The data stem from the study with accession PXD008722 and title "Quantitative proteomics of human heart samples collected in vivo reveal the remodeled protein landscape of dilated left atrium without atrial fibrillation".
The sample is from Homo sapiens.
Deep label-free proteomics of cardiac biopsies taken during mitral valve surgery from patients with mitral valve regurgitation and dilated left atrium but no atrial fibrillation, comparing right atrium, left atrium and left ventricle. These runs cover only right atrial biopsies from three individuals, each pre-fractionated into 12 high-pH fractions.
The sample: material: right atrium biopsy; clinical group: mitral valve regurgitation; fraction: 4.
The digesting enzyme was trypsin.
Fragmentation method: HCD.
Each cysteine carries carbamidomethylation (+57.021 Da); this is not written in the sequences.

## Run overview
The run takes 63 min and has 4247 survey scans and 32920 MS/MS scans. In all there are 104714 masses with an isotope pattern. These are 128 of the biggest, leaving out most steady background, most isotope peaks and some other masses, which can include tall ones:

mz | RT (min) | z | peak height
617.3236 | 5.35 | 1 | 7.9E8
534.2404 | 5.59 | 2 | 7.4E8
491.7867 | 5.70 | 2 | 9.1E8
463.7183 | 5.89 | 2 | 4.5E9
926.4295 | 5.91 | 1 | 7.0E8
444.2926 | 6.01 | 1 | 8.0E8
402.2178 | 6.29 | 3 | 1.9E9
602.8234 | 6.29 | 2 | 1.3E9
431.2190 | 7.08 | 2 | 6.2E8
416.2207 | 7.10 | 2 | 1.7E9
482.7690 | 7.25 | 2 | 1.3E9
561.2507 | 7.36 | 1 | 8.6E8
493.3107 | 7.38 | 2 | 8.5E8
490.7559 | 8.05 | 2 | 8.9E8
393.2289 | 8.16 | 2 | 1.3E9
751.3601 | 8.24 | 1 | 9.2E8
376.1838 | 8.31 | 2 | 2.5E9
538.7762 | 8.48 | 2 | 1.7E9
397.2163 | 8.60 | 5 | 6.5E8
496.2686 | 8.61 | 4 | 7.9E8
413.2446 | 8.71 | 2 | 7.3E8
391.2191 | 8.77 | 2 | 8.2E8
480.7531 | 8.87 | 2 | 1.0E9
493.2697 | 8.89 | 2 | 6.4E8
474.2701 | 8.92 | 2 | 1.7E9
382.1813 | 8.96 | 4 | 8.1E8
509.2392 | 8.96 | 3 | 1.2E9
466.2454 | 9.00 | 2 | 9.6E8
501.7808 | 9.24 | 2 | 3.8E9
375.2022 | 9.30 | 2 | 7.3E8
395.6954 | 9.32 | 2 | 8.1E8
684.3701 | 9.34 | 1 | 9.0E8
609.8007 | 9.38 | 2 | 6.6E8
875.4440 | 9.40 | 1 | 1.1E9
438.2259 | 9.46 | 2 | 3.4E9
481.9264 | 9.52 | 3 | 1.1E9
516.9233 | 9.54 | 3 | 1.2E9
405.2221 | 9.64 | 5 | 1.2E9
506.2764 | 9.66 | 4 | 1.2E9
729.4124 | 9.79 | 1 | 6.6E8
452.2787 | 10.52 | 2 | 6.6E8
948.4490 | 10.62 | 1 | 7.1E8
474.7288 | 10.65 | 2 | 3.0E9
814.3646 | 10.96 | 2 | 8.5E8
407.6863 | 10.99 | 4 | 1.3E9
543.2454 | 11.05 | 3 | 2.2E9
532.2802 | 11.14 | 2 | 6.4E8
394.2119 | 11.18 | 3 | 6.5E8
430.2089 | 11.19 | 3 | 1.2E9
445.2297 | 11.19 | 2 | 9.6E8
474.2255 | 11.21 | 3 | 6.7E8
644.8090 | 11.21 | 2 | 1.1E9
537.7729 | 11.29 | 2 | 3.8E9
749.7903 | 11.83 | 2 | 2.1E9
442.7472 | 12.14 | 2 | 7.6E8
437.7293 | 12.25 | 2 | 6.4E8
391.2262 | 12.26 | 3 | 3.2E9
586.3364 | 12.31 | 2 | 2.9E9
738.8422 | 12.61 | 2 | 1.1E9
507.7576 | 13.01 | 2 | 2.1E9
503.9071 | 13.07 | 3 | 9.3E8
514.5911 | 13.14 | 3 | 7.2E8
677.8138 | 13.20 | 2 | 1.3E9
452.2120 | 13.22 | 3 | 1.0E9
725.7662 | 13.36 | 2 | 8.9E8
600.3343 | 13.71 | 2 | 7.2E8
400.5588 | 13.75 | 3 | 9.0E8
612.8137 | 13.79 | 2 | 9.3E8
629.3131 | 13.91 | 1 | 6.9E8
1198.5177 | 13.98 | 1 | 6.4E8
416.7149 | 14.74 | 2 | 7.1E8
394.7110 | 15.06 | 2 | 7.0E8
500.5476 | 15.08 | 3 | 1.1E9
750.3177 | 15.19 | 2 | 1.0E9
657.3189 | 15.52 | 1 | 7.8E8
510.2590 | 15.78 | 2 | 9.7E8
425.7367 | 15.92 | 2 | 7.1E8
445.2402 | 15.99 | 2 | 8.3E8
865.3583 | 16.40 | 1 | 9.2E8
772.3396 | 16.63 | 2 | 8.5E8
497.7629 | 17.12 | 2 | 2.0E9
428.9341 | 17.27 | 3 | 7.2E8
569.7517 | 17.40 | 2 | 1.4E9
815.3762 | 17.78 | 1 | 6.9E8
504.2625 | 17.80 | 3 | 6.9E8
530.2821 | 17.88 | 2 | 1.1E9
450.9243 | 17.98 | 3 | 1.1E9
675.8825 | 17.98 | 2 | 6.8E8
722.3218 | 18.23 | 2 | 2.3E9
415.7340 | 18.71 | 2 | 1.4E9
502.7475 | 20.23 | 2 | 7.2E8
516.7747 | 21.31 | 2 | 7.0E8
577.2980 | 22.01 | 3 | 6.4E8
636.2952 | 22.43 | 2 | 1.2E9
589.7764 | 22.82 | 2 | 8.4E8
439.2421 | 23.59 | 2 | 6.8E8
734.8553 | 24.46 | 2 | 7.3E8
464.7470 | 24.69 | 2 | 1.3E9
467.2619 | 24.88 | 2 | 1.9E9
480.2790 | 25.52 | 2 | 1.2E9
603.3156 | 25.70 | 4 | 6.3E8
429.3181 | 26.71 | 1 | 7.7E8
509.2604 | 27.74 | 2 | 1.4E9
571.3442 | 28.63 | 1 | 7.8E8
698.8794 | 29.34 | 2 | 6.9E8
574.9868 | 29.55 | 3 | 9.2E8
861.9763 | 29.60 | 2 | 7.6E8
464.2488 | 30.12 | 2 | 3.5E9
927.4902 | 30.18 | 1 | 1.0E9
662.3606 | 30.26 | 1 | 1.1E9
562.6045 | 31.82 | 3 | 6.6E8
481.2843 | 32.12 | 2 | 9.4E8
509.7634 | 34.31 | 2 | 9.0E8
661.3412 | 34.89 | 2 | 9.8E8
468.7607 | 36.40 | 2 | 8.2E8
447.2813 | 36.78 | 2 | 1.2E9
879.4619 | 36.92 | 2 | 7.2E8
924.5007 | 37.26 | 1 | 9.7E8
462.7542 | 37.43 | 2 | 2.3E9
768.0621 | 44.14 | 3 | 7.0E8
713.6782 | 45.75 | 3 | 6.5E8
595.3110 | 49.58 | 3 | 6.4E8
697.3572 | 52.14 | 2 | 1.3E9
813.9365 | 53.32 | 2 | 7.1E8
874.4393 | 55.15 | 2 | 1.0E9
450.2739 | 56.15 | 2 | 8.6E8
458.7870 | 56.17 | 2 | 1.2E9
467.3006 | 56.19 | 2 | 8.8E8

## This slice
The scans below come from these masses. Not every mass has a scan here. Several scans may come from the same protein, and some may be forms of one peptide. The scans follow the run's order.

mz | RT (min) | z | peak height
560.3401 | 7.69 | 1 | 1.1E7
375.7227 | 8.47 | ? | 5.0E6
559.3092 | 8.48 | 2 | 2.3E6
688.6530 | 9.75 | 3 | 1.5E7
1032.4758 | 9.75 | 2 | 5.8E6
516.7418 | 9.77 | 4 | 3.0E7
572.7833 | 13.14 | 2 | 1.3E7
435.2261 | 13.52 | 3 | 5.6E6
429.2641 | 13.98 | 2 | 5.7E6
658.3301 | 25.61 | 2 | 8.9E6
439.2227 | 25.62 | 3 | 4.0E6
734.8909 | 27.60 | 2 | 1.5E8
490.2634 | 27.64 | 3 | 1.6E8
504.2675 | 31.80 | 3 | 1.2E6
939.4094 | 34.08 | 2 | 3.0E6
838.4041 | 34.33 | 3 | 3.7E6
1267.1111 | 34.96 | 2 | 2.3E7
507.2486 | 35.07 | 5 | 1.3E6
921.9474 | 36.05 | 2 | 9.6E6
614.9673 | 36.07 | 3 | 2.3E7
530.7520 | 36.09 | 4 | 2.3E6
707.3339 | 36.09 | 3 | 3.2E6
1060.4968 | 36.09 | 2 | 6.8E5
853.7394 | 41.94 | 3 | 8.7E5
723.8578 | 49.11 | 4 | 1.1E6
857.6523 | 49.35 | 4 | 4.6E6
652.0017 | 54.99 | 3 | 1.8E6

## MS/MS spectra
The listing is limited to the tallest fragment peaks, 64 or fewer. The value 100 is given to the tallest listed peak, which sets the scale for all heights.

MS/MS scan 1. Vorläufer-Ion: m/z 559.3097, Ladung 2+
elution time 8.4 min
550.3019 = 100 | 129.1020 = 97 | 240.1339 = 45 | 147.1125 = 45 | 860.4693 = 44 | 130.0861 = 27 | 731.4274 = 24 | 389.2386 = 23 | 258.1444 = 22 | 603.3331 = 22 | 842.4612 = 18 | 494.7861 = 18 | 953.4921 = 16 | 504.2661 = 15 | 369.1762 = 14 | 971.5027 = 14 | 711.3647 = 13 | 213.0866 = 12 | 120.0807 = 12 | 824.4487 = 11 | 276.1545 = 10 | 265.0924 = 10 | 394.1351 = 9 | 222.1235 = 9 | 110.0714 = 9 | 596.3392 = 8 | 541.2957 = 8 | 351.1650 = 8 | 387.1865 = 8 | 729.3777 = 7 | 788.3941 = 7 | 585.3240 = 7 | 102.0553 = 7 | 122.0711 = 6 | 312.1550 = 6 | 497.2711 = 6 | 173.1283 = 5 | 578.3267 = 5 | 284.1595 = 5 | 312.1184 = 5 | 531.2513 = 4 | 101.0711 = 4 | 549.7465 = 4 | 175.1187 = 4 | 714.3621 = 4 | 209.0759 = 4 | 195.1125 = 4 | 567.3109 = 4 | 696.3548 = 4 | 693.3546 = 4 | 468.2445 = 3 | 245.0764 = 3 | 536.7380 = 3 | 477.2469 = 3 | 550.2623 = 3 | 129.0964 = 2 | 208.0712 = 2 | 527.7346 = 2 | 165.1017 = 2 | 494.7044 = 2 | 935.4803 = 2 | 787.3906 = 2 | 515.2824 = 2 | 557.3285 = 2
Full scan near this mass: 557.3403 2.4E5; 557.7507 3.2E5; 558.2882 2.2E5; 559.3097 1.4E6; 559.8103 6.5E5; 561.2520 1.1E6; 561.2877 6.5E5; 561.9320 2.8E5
Peak assignments: y1 at 147.1125, y2 at 276.1545, y3 at 389.2386, y4 at 504.2661, y5 at 603.3331, y6 at 731.4274, y7 at 860.4693, y8^2 at 494.7861, b2 at 258.1444, b3 at 387.1865, b4 at 515.2824, b6 at 729.3777, b7 at 842.4612, b8 at 971.5027, y1-H2O at 129.1020, y1-NH3 at 130.0861, y5-H2O at 585.3240, b2-H2O at 240.1339, b3-H2O at 369.1762, b4-H2O at 497.2711, b5-H2O at 596.3392, b6-H2O at 711.3647, b7-H2O at 824.4487, b8-H2O at 953.4921, b8-H2O^2 at 477.2469, a1 at 102.0553, prec-H2O^2 at 550.3019
First choice: EKEKVDLEK
Probability correct: 99%
Protein: Isoform 3 of Aspartyl/asparaginyl beta-hydroxylase (ASPH, Q12797-3)

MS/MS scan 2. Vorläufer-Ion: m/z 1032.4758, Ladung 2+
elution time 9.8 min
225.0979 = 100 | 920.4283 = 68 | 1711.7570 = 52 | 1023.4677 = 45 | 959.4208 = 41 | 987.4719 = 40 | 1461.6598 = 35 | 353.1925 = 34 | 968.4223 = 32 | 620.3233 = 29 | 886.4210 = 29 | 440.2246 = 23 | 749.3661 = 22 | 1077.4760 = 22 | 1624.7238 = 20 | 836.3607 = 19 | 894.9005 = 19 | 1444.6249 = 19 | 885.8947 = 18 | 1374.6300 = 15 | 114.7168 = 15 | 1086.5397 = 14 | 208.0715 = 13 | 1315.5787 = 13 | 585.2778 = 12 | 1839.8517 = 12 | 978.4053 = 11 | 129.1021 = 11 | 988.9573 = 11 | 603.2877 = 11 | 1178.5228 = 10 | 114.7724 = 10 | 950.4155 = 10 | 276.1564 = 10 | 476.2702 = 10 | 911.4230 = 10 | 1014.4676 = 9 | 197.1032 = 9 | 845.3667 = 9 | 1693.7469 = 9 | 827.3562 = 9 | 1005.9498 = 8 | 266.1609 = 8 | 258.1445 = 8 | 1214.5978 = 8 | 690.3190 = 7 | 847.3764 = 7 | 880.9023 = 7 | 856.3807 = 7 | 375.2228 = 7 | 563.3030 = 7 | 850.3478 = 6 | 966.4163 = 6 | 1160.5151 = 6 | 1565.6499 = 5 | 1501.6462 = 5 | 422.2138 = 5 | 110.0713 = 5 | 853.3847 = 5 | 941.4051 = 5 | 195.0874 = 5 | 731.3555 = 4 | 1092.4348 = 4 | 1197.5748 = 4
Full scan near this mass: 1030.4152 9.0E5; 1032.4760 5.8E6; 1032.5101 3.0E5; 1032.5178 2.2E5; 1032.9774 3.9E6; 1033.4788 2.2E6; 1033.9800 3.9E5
Peak assignments: y2 at 276.1564, y3 at 375.2228, y4 at 476.2702, y5 at 563.3030, y6 at 620.3233, y7 at 749.3661, y8 at 886.4210, y9 at 987.4719, y10 at 1086.5397, y11 at 1214.5978, y12 at 1374.6300, y13 at 1461.6598, y14 at 1624.7238, y15 at 1711.7570, y15^2 at 856.3807, y16 at 1839.8517, y16^2 at 920.4283, y17^2 at 988.9573, b2 at 225.0979, b3 at 353.1925, b4 at 440.2246, b5 at 603.2877, b6 at 690.3190, b7 at 850.3478, b8 at 978.4053, b9 at 1077.4760, b10 at 1178.5228, b11 at 1315.5787, b12 at 1444.6249, b13 at 1501.6462, b15^2 at 845.3667, b16^2 at 894.9005, b17^2 at 959.4208, y1-H2O at 129.1021, y2-H2O at 258.1445, y7-H2O at 731.3555, y11-NH3 at 1197.5748, y15-H2O at 1693.7469, y15-H2O^2 at 847.3764, y16-H2O^2 at 911.4230, b4-H2O at 422.2138, b5-H2O at 585.2778, b10-H2O at 1160.5151, b15-H2O^2 at 836.3607, b16-H2O^2 at 885.8947, b17-H2O^2 at 950.4155, a2 at 197.1032, prec-H2O^2 at 1023.4677, HK internal at 266.1609, Imm-H at 110.0713
First choice: SHKSYSCQVTHEGSTVEK
Probability correct: 99%
Protein: Immunoglobulin lambda constant 3 (IGLC3, P0DOY3)

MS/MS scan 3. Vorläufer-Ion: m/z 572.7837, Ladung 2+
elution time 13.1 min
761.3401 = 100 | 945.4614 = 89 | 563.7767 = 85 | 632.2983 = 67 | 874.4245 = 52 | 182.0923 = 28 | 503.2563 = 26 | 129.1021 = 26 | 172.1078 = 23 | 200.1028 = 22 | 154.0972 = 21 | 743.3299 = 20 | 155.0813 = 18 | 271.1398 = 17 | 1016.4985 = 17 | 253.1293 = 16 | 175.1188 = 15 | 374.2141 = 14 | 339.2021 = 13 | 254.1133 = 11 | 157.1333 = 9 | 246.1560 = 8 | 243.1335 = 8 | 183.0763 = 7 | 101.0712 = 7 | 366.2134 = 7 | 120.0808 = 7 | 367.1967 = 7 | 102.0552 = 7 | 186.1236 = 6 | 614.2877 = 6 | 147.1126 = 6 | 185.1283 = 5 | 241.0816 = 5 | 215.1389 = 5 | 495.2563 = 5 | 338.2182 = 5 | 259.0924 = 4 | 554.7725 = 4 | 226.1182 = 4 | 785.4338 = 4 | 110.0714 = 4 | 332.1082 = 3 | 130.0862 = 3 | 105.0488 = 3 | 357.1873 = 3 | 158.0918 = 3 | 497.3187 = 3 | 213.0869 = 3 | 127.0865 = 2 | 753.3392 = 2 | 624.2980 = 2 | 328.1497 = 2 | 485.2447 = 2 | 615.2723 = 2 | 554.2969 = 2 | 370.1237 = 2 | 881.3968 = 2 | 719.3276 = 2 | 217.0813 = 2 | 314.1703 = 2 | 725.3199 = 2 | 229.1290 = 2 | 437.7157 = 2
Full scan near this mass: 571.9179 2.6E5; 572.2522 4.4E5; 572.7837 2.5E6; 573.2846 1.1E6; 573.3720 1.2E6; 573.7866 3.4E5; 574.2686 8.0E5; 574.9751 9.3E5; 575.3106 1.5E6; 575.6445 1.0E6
Peak assignments: y1 at 175.1188, y2 at 246.1560, y3 at 374.2141, y4 at 503.2563, y5 at 632.2983, y6 at 761.3401, y7 at 874.4245, y7^2 at 437.7157, y8 at 945.4614, y9 at 1016.4985, b2 at 200.1028, b3 at 271.1398, y1-NH3 at 158.0918, y2-NH3 at 229.1290, y3-NH3 at 357.1873, y4-H2O at 485.2447, y5-H2O at 614.2877, y5-NH3 at 615.2723, y6-H2O at 743.3299, b2-H2O at 182.0923, b2-NH3 at 183.0763, b3-H2O at 253.1293, b3-NH3 at 254.1133, b4-H2O at 366.2134, b4-NH3 at 367.1967, b5-H2O at 495.2563, b6-H2O at 624.2980, b7-H2O at 753.3392, b8-H2O at 881.3968, a1 at 101.0712, a2 at 172.1078, prec-H2O^2 at 563.7767, AL-CO internal at 157.1333, AL internal at 185.1283, LE-CO internal at 215.1389, EE-H2O internal at 241.0816, LE internal at 243.1335, EE internal at 259.0924, ALE internal at 314.1703, Imm-E at 102.0552
First choice: QAALEEEQAR
Probability correct: 99%
Protein: Phosphatidylinositol-binding clathrin assembly protein (PICALM, Q13492)

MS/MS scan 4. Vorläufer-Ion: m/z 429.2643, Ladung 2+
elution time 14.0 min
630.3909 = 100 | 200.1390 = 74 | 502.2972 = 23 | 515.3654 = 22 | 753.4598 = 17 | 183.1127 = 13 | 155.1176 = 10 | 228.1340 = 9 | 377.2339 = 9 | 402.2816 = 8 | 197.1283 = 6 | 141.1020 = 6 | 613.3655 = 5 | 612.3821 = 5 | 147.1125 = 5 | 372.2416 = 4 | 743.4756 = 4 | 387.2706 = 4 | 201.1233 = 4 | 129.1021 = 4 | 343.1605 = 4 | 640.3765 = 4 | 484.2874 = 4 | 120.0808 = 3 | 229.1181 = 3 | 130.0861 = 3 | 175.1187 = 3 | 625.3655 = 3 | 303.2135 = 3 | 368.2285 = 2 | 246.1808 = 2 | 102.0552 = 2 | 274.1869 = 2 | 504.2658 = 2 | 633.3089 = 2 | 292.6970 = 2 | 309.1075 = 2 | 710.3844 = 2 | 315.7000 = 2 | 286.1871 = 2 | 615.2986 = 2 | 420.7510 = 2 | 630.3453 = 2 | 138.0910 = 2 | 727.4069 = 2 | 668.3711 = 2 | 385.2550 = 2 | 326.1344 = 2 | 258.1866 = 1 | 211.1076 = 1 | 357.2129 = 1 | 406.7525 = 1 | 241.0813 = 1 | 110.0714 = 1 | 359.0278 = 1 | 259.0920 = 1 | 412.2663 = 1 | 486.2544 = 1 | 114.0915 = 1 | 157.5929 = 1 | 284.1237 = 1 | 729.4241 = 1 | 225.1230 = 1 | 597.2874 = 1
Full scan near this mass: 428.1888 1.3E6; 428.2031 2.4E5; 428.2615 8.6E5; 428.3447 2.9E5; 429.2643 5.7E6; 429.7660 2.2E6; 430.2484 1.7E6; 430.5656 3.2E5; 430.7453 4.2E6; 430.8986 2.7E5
Peak assignments: y1 at 147.1125, y2 at 303.2135, y3 at 402.2816, y4 at 515.3654, y4^2 at 258.1866, y5 at 630.3909, y5^2 at 315.7000, y6 at 743.4756, y6^2 at 372.2416, b2 at 228.1340, b3 at 343.1605, y1-H2O at 129.1021, y1-NH3 at 130.0861, y2-NH3 at 286.1871, y3-NH3 at 385.2550, y5-NH3 at 613.3655, b2-NH3 at 211.1076, b3-NH3 at 326.1344, a2 at 200.1390, prec-NH3^2 at 420.7510, IN[Deamidated]-CO internal at 201.1233, IN[Deamidated] internal at 229.1181, N[Deamidated]IVR internal at 484.2874
First choice: NIN[Deamidated]IVRK
Probability correct: 99%
Protein: Aconitate hydratase, mitochondrial (ACO2, Q99798)

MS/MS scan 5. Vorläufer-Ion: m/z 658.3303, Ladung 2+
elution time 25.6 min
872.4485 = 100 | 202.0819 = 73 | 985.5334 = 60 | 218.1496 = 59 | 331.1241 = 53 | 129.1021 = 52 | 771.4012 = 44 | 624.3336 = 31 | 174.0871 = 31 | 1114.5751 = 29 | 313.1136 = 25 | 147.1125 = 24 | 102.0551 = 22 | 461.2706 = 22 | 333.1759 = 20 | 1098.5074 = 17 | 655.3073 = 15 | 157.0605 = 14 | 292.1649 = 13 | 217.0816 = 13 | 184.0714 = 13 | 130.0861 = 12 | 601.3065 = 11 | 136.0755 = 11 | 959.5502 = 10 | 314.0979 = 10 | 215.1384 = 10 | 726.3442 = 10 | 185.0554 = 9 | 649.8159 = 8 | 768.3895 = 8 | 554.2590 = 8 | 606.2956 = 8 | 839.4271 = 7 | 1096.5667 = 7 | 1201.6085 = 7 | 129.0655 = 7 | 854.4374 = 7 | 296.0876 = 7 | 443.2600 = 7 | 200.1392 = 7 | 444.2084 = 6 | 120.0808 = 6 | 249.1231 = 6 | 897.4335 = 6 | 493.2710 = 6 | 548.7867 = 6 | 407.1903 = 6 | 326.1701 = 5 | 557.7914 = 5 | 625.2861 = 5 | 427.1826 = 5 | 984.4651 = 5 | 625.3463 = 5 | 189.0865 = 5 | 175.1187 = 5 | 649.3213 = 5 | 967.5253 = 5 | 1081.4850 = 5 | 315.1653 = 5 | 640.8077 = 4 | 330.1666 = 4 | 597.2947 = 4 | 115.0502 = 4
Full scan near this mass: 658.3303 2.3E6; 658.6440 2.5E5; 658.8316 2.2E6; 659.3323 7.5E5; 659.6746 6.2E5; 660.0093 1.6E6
Peak assignments: y1 at 147.1125, y2 at 218.1496, y3 at 333.1759, y4 at 461.2706, y5 at 624.3336, y6 at 771.4012, y7 at 872.4485, y8 at 985.5334, y8^2 at 493.2710, y9 at 1114.5751, y9^2 at 557.7914, y10 at 1201.6085, y10^2 at 601.3065, b2 at 202.0819, b3 at 331.1241, b4 at 444.2084, b9 at 1098.5074, y1-H2O at 129.1021, y1-NH3 at 130.0861, y2-H2O at 200.1392, y3-H2O at 315.1653, y4-H2O at 443.2600, y7-H2O at 854.4374, y8-H2O at 967.5253, y9-H2O at 1096.5667, y9-H2O^2 at 548.7867, b2-H2O at 184.0714, b2-NH3 at 185.0554, b3-H2O at 313.1136, b3-NH3 at 314.0979, b4-NH3 at 427.1826, b9-NH3 at 1081.4850, a2 at 174.0871, prec-H2O^2 at 649.3213, prec-NH3^2 at 649.8159, SE-CO internal at 189.0865, LT internal at 215.1384, SE internal at 217.0816, TF internal at 249.1231, YK internal at 292.1649, SEL internal at 330.1666, YKD internal at 407.1903, FYKD internal at 554.2590, Imm-E at 102.0551, Imm-F at 120.0808, Imm-Y at 136.0755
First choice: NSELTFYKDAK
Probability correct: 99%
Protein: Isoform 2 of Spectrin beta chain, erythrocytic (SPTB, P11277-2)

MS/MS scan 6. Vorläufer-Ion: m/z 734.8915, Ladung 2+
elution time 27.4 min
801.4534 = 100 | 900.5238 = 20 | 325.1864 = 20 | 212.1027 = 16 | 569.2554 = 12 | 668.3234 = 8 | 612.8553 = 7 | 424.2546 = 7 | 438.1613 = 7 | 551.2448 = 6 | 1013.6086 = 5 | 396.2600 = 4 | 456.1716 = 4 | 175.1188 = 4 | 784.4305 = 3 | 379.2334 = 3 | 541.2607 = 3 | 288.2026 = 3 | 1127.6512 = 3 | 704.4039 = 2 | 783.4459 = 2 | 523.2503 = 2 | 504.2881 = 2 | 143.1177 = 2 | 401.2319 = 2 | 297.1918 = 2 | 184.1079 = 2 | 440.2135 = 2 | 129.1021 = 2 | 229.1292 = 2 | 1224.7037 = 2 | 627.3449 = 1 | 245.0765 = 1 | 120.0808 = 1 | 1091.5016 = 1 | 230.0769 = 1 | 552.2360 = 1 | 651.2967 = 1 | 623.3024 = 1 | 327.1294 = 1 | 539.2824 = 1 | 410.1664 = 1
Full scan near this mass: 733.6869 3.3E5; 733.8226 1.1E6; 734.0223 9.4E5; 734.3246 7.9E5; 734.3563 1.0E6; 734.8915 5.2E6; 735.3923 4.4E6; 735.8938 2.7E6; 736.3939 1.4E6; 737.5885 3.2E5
Peak assignments: y1 at 175.1188, y4 at 504.2881, y6 at 704.4039, y7 at 801.4534, y7^2 at 401.2319, y8 at 900.5238, y9 at 1013.6086, y10 at 1127.6512, y11 at 1224.7037, y11^2 at 612.8553, b2 at 245.0765, b4 at 456.1716, b5 at 569.2554, b6 at 668.3234, y7-H2O at 783.4459, y7-NH3 at 784.4305, b4-H2O at 438.1613, b5-H2O at 551.2448, b6-NH3 at 651.2967, a5 at 541.2607, PN-CO internal at 184.1079, PN internal at 212.1027, PNL internal at 325.1864, DPN internal at 327.1294, PNLV internal at 424.2546, DPNL internal at 440.2135, PSISNK internal at 627.3449
First choice: EDPNLVPSISNKR
Probability correct: 99%
Protein: Cytochrome c oxidase subunit 5B, mitochondrial (COX5B, P10606)

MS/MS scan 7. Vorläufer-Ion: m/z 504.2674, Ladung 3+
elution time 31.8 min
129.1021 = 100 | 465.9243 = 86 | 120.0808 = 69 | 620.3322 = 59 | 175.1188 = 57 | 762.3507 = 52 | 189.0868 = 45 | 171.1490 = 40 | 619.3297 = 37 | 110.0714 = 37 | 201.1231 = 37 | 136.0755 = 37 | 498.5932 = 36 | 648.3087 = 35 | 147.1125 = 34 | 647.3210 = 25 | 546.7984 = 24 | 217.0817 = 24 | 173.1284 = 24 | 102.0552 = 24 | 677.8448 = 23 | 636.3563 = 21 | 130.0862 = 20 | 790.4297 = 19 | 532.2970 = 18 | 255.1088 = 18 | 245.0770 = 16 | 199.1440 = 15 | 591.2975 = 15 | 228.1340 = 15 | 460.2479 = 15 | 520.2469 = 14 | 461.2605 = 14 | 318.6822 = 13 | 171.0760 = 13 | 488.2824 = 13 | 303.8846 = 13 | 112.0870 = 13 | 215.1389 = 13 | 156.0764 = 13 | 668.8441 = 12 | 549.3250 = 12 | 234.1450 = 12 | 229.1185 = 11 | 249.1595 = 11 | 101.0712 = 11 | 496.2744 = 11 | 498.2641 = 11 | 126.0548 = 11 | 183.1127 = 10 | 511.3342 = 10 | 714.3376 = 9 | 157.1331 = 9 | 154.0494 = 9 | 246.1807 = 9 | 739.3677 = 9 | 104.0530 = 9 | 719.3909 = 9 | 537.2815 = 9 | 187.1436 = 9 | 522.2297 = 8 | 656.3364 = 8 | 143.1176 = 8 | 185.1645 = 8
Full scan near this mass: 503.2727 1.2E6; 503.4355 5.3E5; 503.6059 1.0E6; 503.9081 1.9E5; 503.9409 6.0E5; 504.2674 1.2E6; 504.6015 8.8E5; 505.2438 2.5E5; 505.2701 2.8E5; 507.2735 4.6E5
Peak assignments: y1 at 175.1188, y4 at 549.3250, y5 at 636.3563, y5^2 at 318.6822, y8^2 at 496.2744, y9^2 at 546.7984, y10^2 at 620.3322, y11^3 at 465.9243, b4 at 520.2469, b5 at 648.3087, b6 at 762.3507, b11^2 at 668.8441, y3-NH3 at 461.2605, y4-NH3 at 532.2970, y5-NH3 at 619.3297, b2-NH3 at 255.1088, prec-H2O^3 at 498.2641, prec-NH3^3 at 498.5932, Imm-Q at 101.0712, Imm-R-NH3 at 112.0870, Imm-F at 120.0808
First choice: DRFTQNLSAFRR
Probability correct: 99%
Protein: Exportin-7 (XPO7, Q9UIA9)

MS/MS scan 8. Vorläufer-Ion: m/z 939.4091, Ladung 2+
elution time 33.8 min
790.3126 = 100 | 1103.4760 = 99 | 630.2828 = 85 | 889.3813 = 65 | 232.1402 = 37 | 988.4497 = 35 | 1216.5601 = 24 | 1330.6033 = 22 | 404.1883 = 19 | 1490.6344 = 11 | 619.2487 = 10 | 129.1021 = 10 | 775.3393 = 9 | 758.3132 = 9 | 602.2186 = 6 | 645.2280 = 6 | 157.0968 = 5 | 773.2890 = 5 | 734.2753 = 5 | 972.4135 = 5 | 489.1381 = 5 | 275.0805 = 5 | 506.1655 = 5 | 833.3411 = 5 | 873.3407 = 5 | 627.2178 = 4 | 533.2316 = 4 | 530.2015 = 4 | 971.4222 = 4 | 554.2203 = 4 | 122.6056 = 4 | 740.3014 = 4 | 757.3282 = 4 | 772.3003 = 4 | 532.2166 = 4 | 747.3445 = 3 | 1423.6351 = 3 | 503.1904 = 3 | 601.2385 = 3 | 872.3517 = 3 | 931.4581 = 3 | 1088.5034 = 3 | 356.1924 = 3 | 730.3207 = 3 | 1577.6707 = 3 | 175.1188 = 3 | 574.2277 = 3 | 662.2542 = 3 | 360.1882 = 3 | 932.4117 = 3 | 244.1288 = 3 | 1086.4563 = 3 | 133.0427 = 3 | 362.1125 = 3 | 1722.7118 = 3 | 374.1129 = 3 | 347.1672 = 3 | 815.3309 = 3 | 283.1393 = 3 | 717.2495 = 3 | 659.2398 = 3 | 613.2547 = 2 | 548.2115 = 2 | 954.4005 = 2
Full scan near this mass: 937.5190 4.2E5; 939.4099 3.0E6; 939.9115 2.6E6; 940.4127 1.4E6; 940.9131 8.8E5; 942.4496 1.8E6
Peak assignments: y1 at 175.1188, y2 at 232.1402, y3 at 347.1672, y4 at 404.1883, y5 at 533.2316, y6 at 630.2828, y7 at 790.3126, y8 at 889.3813, y9 at 988.4497, y10 at 1103.4760, y11 at 1216.5601, y12 at 1330.6033, y13 at 1490.6344, y14 at 1577.6707, b2 at 157.0968, b3 at 244.1288, b6 at 548.2115, b7 at 662.2542, b8 at 775.3393, b11 at 1088.5034, y6-NH3 at 613.2547, y7-H2O at 772.3003, y7-NH3 at 773.2890, y10-NH3 at 1086.4563, b4-H2O at 283.1393, b6-H2O at 530.2015, b7-NH3 at 645.2280, b8-H2O at 757.3282, b8-NH3 at 758.3132, b9-H2O at 872.3517, b9-NH3 at 873.3407, b10-H2O at 971.4222, b10-NH3 at 972.4135, a2 at 129.1021, a8 at 747.3445, CN internal at 275.0805, SCN internal at 362.1125, CNID internal at 503.1904, Imm-C(cam) at 133.0427
First choice: GVSGSCNIDVVCPEGDGR
Probability correct: 99%
Protein: Protease 1 (P15636, Achromobacter lyticus), a common contaminant

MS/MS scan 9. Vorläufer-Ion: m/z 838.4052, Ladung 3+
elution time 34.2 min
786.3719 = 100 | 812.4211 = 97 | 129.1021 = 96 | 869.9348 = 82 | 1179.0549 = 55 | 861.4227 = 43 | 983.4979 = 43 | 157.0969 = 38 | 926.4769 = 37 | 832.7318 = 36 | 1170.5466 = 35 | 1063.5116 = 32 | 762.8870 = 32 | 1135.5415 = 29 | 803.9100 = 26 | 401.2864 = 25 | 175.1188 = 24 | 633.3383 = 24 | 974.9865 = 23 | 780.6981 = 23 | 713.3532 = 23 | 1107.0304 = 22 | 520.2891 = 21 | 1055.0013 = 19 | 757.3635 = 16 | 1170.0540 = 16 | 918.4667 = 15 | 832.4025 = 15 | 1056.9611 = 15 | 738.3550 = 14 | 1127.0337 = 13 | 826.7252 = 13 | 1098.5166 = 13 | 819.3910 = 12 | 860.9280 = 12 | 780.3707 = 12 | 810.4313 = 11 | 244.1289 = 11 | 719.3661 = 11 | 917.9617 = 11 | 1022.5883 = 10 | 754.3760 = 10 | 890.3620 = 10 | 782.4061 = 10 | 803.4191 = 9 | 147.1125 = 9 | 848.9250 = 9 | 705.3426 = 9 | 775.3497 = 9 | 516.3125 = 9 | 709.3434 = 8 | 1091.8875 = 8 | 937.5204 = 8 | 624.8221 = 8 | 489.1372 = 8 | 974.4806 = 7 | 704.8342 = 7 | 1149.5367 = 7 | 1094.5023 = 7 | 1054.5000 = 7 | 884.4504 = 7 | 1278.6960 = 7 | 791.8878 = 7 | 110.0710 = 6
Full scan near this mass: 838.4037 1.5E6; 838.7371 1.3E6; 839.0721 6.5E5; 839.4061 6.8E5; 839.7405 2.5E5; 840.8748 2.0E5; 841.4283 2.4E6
Against scan 8, the neutral mass is about 635.39 Da heavier. Recurring here: scan 8's b2, b3 and y1.
Peak assignments: y1 at 175.1188, y3 at 401.2864, y4 at 516.3125, y9^2 at 520.2891, y11^2 at 633.3383, y12^2 at 713.3532, y13^2 at 762.8870, y14^2 at 812.4211, y15^2 at 869.9348, y16^2 at 926.4769, y17^2 at 983.4979, y18^2 at 1063.5116, y19^2 at 1107.0304, y20^2 at 1135.5415, y20^3 at 757.3635, y21^2 at 1179.0549, y21^3 at 786.3719, y22^3 at 819.3910, b2 at 157.0969, b3 at 244.1289, b9 at 890.3620, b20^2 at 1056.9611, b22^2 at 1170.0540, y11-NH3^2 at 624.8221, y12-NH3^2 at 704.8342, y13-NH3^2 at 754.3760, y14-H2O^2 at 803.4191, y14-NH3^2 at 803.9100, y15-H2O^2 at 860.9280, y15-NH3^2 at 861.4227, y16-NH3^2 at 917.9617, y17-NH3^2 at 974.9865, y18-H2O^2 at 1054.5000, y18-NH3^2 at 1055.0013, y19-NH3^2 at 1098.5166, y20-NH3^2 at 1127.0337, y21-NH3^2 at 1170.5466, a2 at 129.1021, prec-H2O^3 at 832.4025, prec-NH3^3 at 832.7318, y16-NH3^2 iso1 at 918.4667
First choice: GVSGSCNIDVVCPEGD[Dehydrated]GRRDIIR
Probability correct: 65%
Alternative assignments: GVSGSCNIDVVCPEGDGRRD[Dehydrated]IIR - 15%
Same sequence; the site is what is uncertain.
Protein: Protease 1 (P15636, Achromobacter lyticus), a common contaminant

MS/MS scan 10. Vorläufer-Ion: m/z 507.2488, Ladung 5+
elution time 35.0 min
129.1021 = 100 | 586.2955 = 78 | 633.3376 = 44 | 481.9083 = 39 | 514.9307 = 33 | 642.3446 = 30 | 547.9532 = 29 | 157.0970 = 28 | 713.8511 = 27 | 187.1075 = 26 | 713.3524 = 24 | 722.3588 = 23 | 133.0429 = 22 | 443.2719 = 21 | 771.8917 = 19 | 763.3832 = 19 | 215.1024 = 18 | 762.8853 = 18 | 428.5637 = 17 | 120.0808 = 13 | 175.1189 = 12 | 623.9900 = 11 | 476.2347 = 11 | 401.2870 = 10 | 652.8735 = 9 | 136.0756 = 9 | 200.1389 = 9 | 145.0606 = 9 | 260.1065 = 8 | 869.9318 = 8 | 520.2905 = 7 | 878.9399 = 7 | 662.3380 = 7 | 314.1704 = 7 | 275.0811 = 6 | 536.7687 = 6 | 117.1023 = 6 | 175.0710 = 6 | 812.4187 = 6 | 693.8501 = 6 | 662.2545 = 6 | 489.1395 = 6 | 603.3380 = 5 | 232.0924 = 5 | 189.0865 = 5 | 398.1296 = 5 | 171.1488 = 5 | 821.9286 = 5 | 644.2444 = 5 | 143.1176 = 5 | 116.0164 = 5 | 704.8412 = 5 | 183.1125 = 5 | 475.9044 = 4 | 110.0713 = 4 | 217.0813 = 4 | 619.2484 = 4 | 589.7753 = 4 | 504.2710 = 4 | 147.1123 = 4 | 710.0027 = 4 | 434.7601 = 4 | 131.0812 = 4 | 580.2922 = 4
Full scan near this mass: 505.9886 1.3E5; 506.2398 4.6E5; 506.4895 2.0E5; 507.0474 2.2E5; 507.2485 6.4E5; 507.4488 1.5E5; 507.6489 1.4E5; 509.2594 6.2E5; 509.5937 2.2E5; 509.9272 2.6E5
Peak assignments: y1 at 175.1189, y3 at 401.2870, y7^2 at 443.2719, y11^2 at 642.3446, y11^3 at 428.5637, y12^2 at 722.3588, y12^3 at 481.9083, y13^2 at 771.8917, y13^3 at 514.9307, y14^3 at 547.9532, y15^2 at 878.9399, y15^3 at 586.2955, y16^3 at 623.9900, b2 at 157.0970, b7 at 662.2545, y7-NH3^2 at 434.7601, y9-H2O^2 at 520.2905, y11-H2O^2 at 633.3376, y12-H2O^2 at 713.3524, y12-NH3^2 at 713.8511, y13-H2O^2 at 762.8853, y13-NH3^2 at 763.3832, y14-H2O^2 at 812.4187, y15-H2O^2 at 869.9318, b7-H2O at 644.2444, a2 at 129.1021, SG internal at 145.0606, VS internal at 187.1075, DV internal at 215.1024, SGS internal at 232.0924, VC internal at 260.1065, CN internal at 275.0811, DVV internal at 314.1704, Imm-C(cam) at 133.0429
First choice: GVSGSCNIDVVCPEGDGRRDIIR via the M+1 peak
Probability correct: 90%
Protein: Protease 1 (P15636, Achromobacter lyticus), a common contaminant

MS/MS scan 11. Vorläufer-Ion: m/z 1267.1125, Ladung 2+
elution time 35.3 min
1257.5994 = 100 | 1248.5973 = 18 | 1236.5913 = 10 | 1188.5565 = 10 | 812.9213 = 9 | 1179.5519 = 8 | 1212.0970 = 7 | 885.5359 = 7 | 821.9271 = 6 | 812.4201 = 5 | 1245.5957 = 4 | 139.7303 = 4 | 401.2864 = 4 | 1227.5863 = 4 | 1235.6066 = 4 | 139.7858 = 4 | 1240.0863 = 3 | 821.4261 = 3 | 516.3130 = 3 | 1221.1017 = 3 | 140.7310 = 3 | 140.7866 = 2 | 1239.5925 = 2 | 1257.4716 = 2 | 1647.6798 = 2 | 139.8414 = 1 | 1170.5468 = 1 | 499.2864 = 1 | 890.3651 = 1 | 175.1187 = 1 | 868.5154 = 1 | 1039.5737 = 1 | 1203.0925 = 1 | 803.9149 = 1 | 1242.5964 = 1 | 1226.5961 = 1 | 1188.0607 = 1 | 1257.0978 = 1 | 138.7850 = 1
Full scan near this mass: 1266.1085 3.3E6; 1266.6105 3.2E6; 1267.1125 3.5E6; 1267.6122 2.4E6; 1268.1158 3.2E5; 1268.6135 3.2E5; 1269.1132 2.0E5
Peak assignments: y1 at 175.1187, y3 at 401.2864, y4 at 516.3130, y7 at 885.5359, y14^2 at 821.4261, y21^2 at 1188.0607, b9 at 890.3651, y4-NH3 at 499.2864, y7-NH3 at 868.5154, y9-H2O at 1039.5737, y14-H2O^2 at 812.4201, y21-NH3^2 at 1179.5519, b22-NH3^2 at 1170.5468, prec-H2O^2 at 1257.0978, prec-NH3^2 at 1257.5994, y14-H2O^2 iso1 at 812.9213, y14^2 iso1 at 821.9271, y21^2 iso1 at 1188.5565
First choice: GVSGSCNIDVVCPEGDGRRDIIR via the M+2 peak
Probability correct: 90%
Protein: Protease 1 (P15636, Achromobacter lyticus), a common contaminant

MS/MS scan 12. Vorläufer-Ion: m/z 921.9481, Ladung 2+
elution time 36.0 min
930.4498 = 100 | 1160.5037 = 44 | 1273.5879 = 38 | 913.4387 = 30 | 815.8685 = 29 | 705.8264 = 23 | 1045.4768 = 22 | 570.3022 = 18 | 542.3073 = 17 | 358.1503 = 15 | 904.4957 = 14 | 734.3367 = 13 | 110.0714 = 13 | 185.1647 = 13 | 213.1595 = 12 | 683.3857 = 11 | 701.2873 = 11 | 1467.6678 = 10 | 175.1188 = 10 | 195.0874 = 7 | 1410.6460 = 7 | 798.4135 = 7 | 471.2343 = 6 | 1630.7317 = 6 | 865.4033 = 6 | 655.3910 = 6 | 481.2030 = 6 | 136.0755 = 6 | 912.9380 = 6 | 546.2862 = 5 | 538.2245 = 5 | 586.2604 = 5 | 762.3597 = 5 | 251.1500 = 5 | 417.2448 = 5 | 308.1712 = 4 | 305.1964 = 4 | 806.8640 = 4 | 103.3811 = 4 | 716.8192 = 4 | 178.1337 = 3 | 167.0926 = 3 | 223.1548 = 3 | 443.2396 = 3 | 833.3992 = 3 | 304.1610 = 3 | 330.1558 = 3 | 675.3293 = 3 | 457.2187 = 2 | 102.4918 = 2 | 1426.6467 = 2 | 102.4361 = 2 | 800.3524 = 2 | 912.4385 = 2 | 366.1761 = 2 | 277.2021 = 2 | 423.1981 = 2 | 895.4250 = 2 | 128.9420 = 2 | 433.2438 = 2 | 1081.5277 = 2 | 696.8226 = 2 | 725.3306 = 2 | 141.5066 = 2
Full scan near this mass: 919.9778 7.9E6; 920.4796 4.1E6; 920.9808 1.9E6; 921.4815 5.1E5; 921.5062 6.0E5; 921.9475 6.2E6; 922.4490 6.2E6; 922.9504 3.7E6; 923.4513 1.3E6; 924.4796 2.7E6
Peak assignments: y1 at 175.1188, y2 at 304.1610, y3 at 417.2448, y4 at 546.2862, y5 at 675.3293, y6 at 762.3597, y7 at 833.3992, y8 at 930.4498, y9 at 1045.4768, y10 at 1160.5037, y11 at 1273.5879, y12 at 1410.6460, y12^2 at 705.8264, y13 at 1467.6678, y13^2 at 734.3367, y14 at 1630.7317, y14^2 at 815.8685, y15^2 at 865.4033, b2 at 213.1595, b4 at 433.2438, b5 at 570.3022, b6 at 683.3857, b7 at 798.4135, b8 at 913.4387, b8^2 at 457.2187, b10 at 1081.5277, b13 at 1426.6467, y8-H2O at 912.4385, y12-H2O^2 at 696.8226, y13-H2O^2 at 725.3306, y14-H2O^2 at 806.8640, b8-H2O at 895.4250, a2 at 185.1647, a5 at 542.3073, a6 at 655.3910, prec-H2O^2 at 912.9380, GH-CO internal at 167.0926, GH internal at 195.0874, HL-CO internal at 223.1548, HL internal at 251.1500, GHL internal at 308.1712, YGH internal at 358.1503, HLD internal at 366.1761, GHLD internal at 423.1981, YGHL internal at 471.2343, HLDD internal at 481.2030, Imm-H at 110.0714, Imm-Y at 136.0755
First choice: IVYGHLDDPASQ[Deamidated]EIER
Probability correct: 99%
Protein: Aconitate hydratase, mitochondrial (ACO2, Q99798)

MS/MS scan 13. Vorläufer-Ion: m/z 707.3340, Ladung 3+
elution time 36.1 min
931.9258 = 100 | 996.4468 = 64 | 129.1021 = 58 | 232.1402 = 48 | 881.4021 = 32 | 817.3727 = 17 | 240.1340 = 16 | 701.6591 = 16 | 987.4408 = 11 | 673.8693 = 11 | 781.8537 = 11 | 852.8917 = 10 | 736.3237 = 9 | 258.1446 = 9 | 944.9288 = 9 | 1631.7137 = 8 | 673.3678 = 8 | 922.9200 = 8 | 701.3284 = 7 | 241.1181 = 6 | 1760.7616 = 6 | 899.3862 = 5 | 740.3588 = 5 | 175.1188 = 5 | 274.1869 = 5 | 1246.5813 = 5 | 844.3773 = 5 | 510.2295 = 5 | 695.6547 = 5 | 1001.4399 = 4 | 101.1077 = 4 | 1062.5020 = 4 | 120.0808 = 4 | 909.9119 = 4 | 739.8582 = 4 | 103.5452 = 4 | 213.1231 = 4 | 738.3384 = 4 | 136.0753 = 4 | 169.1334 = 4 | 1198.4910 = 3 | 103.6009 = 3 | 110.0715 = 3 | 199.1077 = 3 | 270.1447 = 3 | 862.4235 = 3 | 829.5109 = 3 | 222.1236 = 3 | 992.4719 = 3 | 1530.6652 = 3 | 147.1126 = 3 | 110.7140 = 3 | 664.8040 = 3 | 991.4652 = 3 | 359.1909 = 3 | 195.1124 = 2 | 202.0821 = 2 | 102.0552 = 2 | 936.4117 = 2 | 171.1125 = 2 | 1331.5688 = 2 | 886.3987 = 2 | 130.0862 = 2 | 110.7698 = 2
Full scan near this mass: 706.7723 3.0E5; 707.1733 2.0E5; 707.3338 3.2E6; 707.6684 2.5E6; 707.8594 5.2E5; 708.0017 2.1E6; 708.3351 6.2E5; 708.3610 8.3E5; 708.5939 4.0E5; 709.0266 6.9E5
Peak assignments: y1 at 175.1188, y2 at 232.1402, y4 at 510.2295, y6 at 736.3237, y7 at 899.3862, y10^2 at 664.8040, y11^2 at 738.3384, y12^2 at 781.8537, y13^2 at 817.3727, y14^2 at 852.8917, y15^2 at 881.4021, y16^2 at 931.9258, y17^2 at 996.4468, b2 at 258.1446, b3 at 359.1909, b16^2 at 944.9288, y9-NH3 at 1198.4910, y14-NH3^2 at 844.3773, y16-H2O^2 at 922.9200, y17-H2O^2 at 987.4408, b2-H2O at 240.1340, b2-NH3 at 241.1181, b16-NH3^2 at 936.4117, a1 at 101.1077, prec-H2O^3 at 701.3284, prec-NH3^3 at 701.6591, Imm-E at 102.0552, Imm-F at 120.0808, Imm-Y at 136.0753
First choice: KETGAASFLCRYPEYDGR
Probability correct: 99%
Protein: Tripeptidyl-peptidase 2 (TPP2, P29144)

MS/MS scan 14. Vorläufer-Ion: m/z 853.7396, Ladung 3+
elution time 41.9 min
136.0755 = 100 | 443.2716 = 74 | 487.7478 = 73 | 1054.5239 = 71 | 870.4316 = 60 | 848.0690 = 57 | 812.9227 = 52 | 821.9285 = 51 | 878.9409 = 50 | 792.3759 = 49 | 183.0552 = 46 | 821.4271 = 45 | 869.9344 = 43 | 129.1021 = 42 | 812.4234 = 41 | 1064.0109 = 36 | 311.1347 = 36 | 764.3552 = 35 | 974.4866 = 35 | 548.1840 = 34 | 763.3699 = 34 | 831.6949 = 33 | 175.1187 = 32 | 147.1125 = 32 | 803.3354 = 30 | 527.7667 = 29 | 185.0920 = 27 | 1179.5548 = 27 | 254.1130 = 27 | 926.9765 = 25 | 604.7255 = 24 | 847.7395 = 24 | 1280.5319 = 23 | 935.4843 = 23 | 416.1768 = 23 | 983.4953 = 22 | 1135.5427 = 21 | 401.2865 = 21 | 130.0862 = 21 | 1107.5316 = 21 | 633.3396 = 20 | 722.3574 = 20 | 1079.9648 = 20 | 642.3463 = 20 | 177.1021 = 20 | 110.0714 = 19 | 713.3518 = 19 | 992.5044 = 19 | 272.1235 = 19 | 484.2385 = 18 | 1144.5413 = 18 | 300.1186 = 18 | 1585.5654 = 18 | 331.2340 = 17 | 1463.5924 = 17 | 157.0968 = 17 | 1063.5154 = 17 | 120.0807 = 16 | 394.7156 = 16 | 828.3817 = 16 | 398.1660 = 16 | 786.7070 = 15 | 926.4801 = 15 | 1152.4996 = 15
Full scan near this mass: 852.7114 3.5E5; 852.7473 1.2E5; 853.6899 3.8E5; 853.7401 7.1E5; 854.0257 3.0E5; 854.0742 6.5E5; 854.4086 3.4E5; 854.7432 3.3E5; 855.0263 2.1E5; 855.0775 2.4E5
Peak assignments: y1 at 175.1187, y3 at 401.2865, y7^2 at 443.2716, y11^2 at 642.3463, y12^2 at 722.3574, y14^2 at 821.4271, y15^2 at 878.9409, y16^2 at 935.4843, y17^2 at 992.5044, y20^2 at 1144.5413, y20^3 at 763.3699, y21^3 at 792.3759, b2 at 185.0920, b3 at 272.1235, b5 at 416.1768, b8 at 803.3354, b20^2 at 1079.9648, y11-H2O^2 at 633.3396, y12-H2O^2 at 713.3518, y14-H2O^2 at 812.4234, y15-H2O^2 at 869.9344, y15-NH3^2 at 870.4316, y16-H2O^2 at 926.4801, y16-NH3^2 at 926.9765, y17-H2O^2 at 983.4953, y18-H2O^2 at 1063.5154, y18-NH3^2 at 1064.0109, y19-NH3^2 at 1107.5316, y20-H2O^2 at 1135.5427, y21-NH3^2 at 1179.5548, b3-H2O at 254.1130, b4-H2O at 311.1347, b5-H2O at 398.1660, a2 at 157.0968, prec-H2O^3 at 847.7395, prec-NH3^3 at 848.0690, y14-H2O^2 iso1 at 812.9227, y14^2 iso1 at 821.9285
First choice: [Formyl]-GVSGSCNIDVVCPEGDGRRDIIR
Probability correct: 85%
Protein: Protease 1 (P15636, Achromobacter lyticus), a common contaminant

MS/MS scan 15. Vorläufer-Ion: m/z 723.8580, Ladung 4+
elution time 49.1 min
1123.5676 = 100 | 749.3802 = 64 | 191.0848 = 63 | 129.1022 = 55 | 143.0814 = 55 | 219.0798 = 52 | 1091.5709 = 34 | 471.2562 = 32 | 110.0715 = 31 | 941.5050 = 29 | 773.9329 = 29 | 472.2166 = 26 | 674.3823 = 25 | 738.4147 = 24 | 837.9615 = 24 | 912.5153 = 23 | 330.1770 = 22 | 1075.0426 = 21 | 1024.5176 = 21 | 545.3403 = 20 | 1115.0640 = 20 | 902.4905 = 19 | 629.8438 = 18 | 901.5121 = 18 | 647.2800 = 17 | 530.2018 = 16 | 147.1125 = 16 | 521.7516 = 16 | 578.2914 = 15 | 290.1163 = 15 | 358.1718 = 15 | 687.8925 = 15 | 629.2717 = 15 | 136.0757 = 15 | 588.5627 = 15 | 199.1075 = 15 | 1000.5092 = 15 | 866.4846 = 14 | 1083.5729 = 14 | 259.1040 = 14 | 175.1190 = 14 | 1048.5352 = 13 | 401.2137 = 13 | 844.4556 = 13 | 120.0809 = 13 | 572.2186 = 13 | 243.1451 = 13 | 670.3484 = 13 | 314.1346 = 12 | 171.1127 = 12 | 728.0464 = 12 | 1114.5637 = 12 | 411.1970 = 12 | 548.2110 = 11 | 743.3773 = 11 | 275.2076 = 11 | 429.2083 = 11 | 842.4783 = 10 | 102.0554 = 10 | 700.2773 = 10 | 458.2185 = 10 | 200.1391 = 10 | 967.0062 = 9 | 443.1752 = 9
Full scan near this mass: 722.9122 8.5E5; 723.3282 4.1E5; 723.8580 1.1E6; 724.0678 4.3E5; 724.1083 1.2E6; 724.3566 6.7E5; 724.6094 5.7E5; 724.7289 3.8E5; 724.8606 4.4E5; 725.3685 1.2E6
Peak assignments: y1 at 147.1125, y2 at 275.2076, y12^2 at 687.8925, y13^2 at 738.4147, y14^2 at 773.9329, y15^2 at 837.9615, y16^2 at 902.4905, y17^2 at 967.0062, y18^2 at 1024.5176, y19^2 at 1075.0426, y20^2 at 1123.5676, y20^3 at 749.3802, b2 at 219.0798, b3 at 290.1163, b7 at 548.2110, b8 at 647.2800, y1-H2O at 129.1022, y8-H2O at 901.5121, y20-CH4SO^2 at 1091.5709, y20-H2O^2 at 1114.5637, y20-NH3^2 at 1115.0640, b7-H2O at 530.2018, b8-H2O at 629.2717, a2 at 191.0848, AA internal at 143.0814, GL internal at 171.1127, PT internal at 199.1075, AK internal at 200.1391, SGGG internal at 259.1040, PTD internal at 314.1346, QATG internal at 358.1718, PTDE internal at 443.1752, PTDEE internal at 572.2186, PTDEEQ internal at 700.2773, Imm-E at 102.0554
First choice: SMASGGGVPTDEEQATGLEREIM[Oxidation]LAAKK
Probability correct: 99%
Protein: Cytochrome c oxidase subunit 5B, mitochondrial (COX5B, P10606)

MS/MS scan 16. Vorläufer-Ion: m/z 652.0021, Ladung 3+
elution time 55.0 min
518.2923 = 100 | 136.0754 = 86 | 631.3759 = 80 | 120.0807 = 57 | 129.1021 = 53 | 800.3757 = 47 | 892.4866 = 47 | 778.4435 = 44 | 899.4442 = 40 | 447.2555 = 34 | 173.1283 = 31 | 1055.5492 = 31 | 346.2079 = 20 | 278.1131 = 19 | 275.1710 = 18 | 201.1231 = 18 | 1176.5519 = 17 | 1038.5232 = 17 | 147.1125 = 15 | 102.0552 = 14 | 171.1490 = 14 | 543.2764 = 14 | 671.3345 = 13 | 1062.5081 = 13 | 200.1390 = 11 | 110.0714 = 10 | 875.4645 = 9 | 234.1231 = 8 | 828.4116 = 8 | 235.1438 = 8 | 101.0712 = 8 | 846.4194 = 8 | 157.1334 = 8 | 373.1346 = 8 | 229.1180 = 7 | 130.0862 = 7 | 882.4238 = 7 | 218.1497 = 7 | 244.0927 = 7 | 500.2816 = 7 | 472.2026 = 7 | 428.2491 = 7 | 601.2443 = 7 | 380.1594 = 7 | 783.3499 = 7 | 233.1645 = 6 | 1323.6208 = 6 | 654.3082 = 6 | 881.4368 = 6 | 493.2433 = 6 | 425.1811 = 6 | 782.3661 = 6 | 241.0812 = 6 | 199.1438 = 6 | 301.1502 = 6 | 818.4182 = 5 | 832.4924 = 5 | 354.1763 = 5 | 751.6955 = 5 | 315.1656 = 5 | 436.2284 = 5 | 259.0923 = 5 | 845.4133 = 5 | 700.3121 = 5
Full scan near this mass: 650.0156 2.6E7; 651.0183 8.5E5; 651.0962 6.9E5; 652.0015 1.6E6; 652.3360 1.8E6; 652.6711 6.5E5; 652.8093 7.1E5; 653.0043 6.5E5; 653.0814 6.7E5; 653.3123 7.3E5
Peak assignments: y1 at 147.1125, y2 at 218.1497, y3 at 275.1710, y4 at 346.2079, y5 at 447.2555, y6 at 518.2923, y7 at 631.3759, y8 at 778.4435, y9 at 892.4866, y10 at 1055.5492, b2 at 200.1390, b3 at 315.1656, b4 at 428.2491, b5 at 543.2764, b6 at 671.3345, b7 at 800.3757, b8 at 899.4442, b9 at 1062.5081, b10 at 1176.5519, b11 at 1323.6208, y1-H2O at 129.1021, y1-NH3 at 130.0862, y2-NH3 at 201.1231, y6-H2O at 500.2816, y9-NH3 at 875.4645, y10-NH3 at 1038.5232, b6-NH3 at 654.3082, b7-H2O at 782.3661, b7-NH3 at 783.3499, b8-H2O at 881.4368, b8-NH3 at 882.4238, DI internal at 229.1180, N[Deamidated]Q internal at 244.0927, YN internal at 278.1131, ATAG internal at 301.1502, N[Deamidated]QE internal at 373.1346, YNF internal at 425.1811, DIN[Deamidated]Q internal at 472.2026, Imm-Q at 101.0712, Imm-E at 102.0552, Imm-F at 120.0807, Imm-Y at 136.0754
First choice: AKDIN[Deamidated]QEVYNFLATAGAK
Probability correct: 95%
Protein: Aconitate hydratase, mitochondrial (ACO2, Q99798)

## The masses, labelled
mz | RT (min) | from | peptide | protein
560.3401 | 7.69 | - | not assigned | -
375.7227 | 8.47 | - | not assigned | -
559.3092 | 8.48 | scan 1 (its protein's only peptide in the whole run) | EKEKVDLEK | ASPH (rests on one peptide)
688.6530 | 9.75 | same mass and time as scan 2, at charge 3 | SHKSYSCQVTHEGSTVEK | IGLC3
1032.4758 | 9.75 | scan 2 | SHKSYSCQVTHEGSTVEK | IGLC3
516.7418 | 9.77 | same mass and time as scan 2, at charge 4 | SHKSYSCQVTHEGSTVEK | IGLC3
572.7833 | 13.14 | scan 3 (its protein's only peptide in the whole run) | QAALEEEQAR | PICALM (rests on one peptide)
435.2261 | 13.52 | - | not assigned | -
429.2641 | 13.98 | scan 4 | NIN[Deamidated]IVRK | ACO2
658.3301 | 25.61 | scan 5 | NSELTFYKDAK | SPTB
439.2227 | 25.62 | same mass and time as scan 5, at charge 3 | NSELTFYKDAK | SPTB
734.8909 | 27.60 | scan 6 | EDPNLVPSISNKR | COX5B
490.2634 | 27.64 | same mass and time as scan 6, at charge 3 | EDPNLVPSISNKR | COX5B
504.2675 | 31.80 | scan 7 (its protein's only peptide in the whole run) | DRFTQNLSAFRR | XPO7 (rests on one peptide)
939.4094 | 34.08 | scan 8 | GVSGSCNIDVVCPEGDGR | Protease 1 (P15636) of Achromobacter lyticus, a contaminant
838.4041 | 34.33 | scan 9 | GVSGSCNIDVVCPEGD[Dehydrated]GRRDIIR (site uncertain) | Protease 1 (P15636) of Achromobacter lyticus, a contaminant
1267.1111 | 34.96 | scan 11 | GVSGSCNIDVVCPEGDGRRDIIR via the M+2 peak | Protease 1 (P15636) of Achromobacter lyticus, a contaminant
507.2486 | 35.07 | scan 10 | GVSGSCNIDVVCPEGDGRRDIIR via the M+1 peak | Protease 1 (P15636) of Achromobacter lyticus, a contaminant
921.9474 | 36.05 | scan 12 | IVYGHLDDPASQ[Deamidated]EIER | ACO2
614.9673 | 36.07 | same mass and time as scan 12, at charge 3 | IVYGHLDDPASQ[Deamidated]EIER | ACO2
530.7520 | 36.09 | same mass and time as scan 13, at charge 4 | KETGAASFLCRYPEYDGR | TPP2
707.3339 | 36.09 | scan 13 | KETGAASFLCRYPEYDGR | TPP2
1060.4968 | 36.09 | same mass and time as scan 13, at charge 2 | KETGAASFLCRYPEYDGR | TPP2
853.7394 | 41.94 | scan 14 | [Formyl]-GVSGSCNIDVVCPEGDGRRDIIR | Protease 1 (P15636) of Achromobacter lyticus, a contaminant
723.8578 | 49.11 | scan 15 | SMASGGGVPTDEEQATGLEREIM[Oxidation]LAAKK | COX5B
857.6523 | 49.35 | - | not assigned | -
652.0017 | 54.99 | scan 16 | AKDIN[Deamidated]QEVYNFLATAGAK | ACO2

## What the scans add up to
- Scans 4, 12 and 16: 3 peptides of Aconitate hydratase, mitochondrial (ACO2, Q99798). These scans cover residues 51-57, 69-84 and 143-160 of its 780 residues.
- Scans 6 and 15: 2 peptides of Cytochrome c oxidase subunit 5B, mitochondrial (COX5B, P10606). These scans cover residues 30-57 and 75-87 of its 129 residues.
- Scans 8, 9, 10, 11 and 14: 2 peptides of Protease 1 (P15636, Achromobacter lyticus), a common contaminant. These scans cover residues 206-228 of its 653 residues.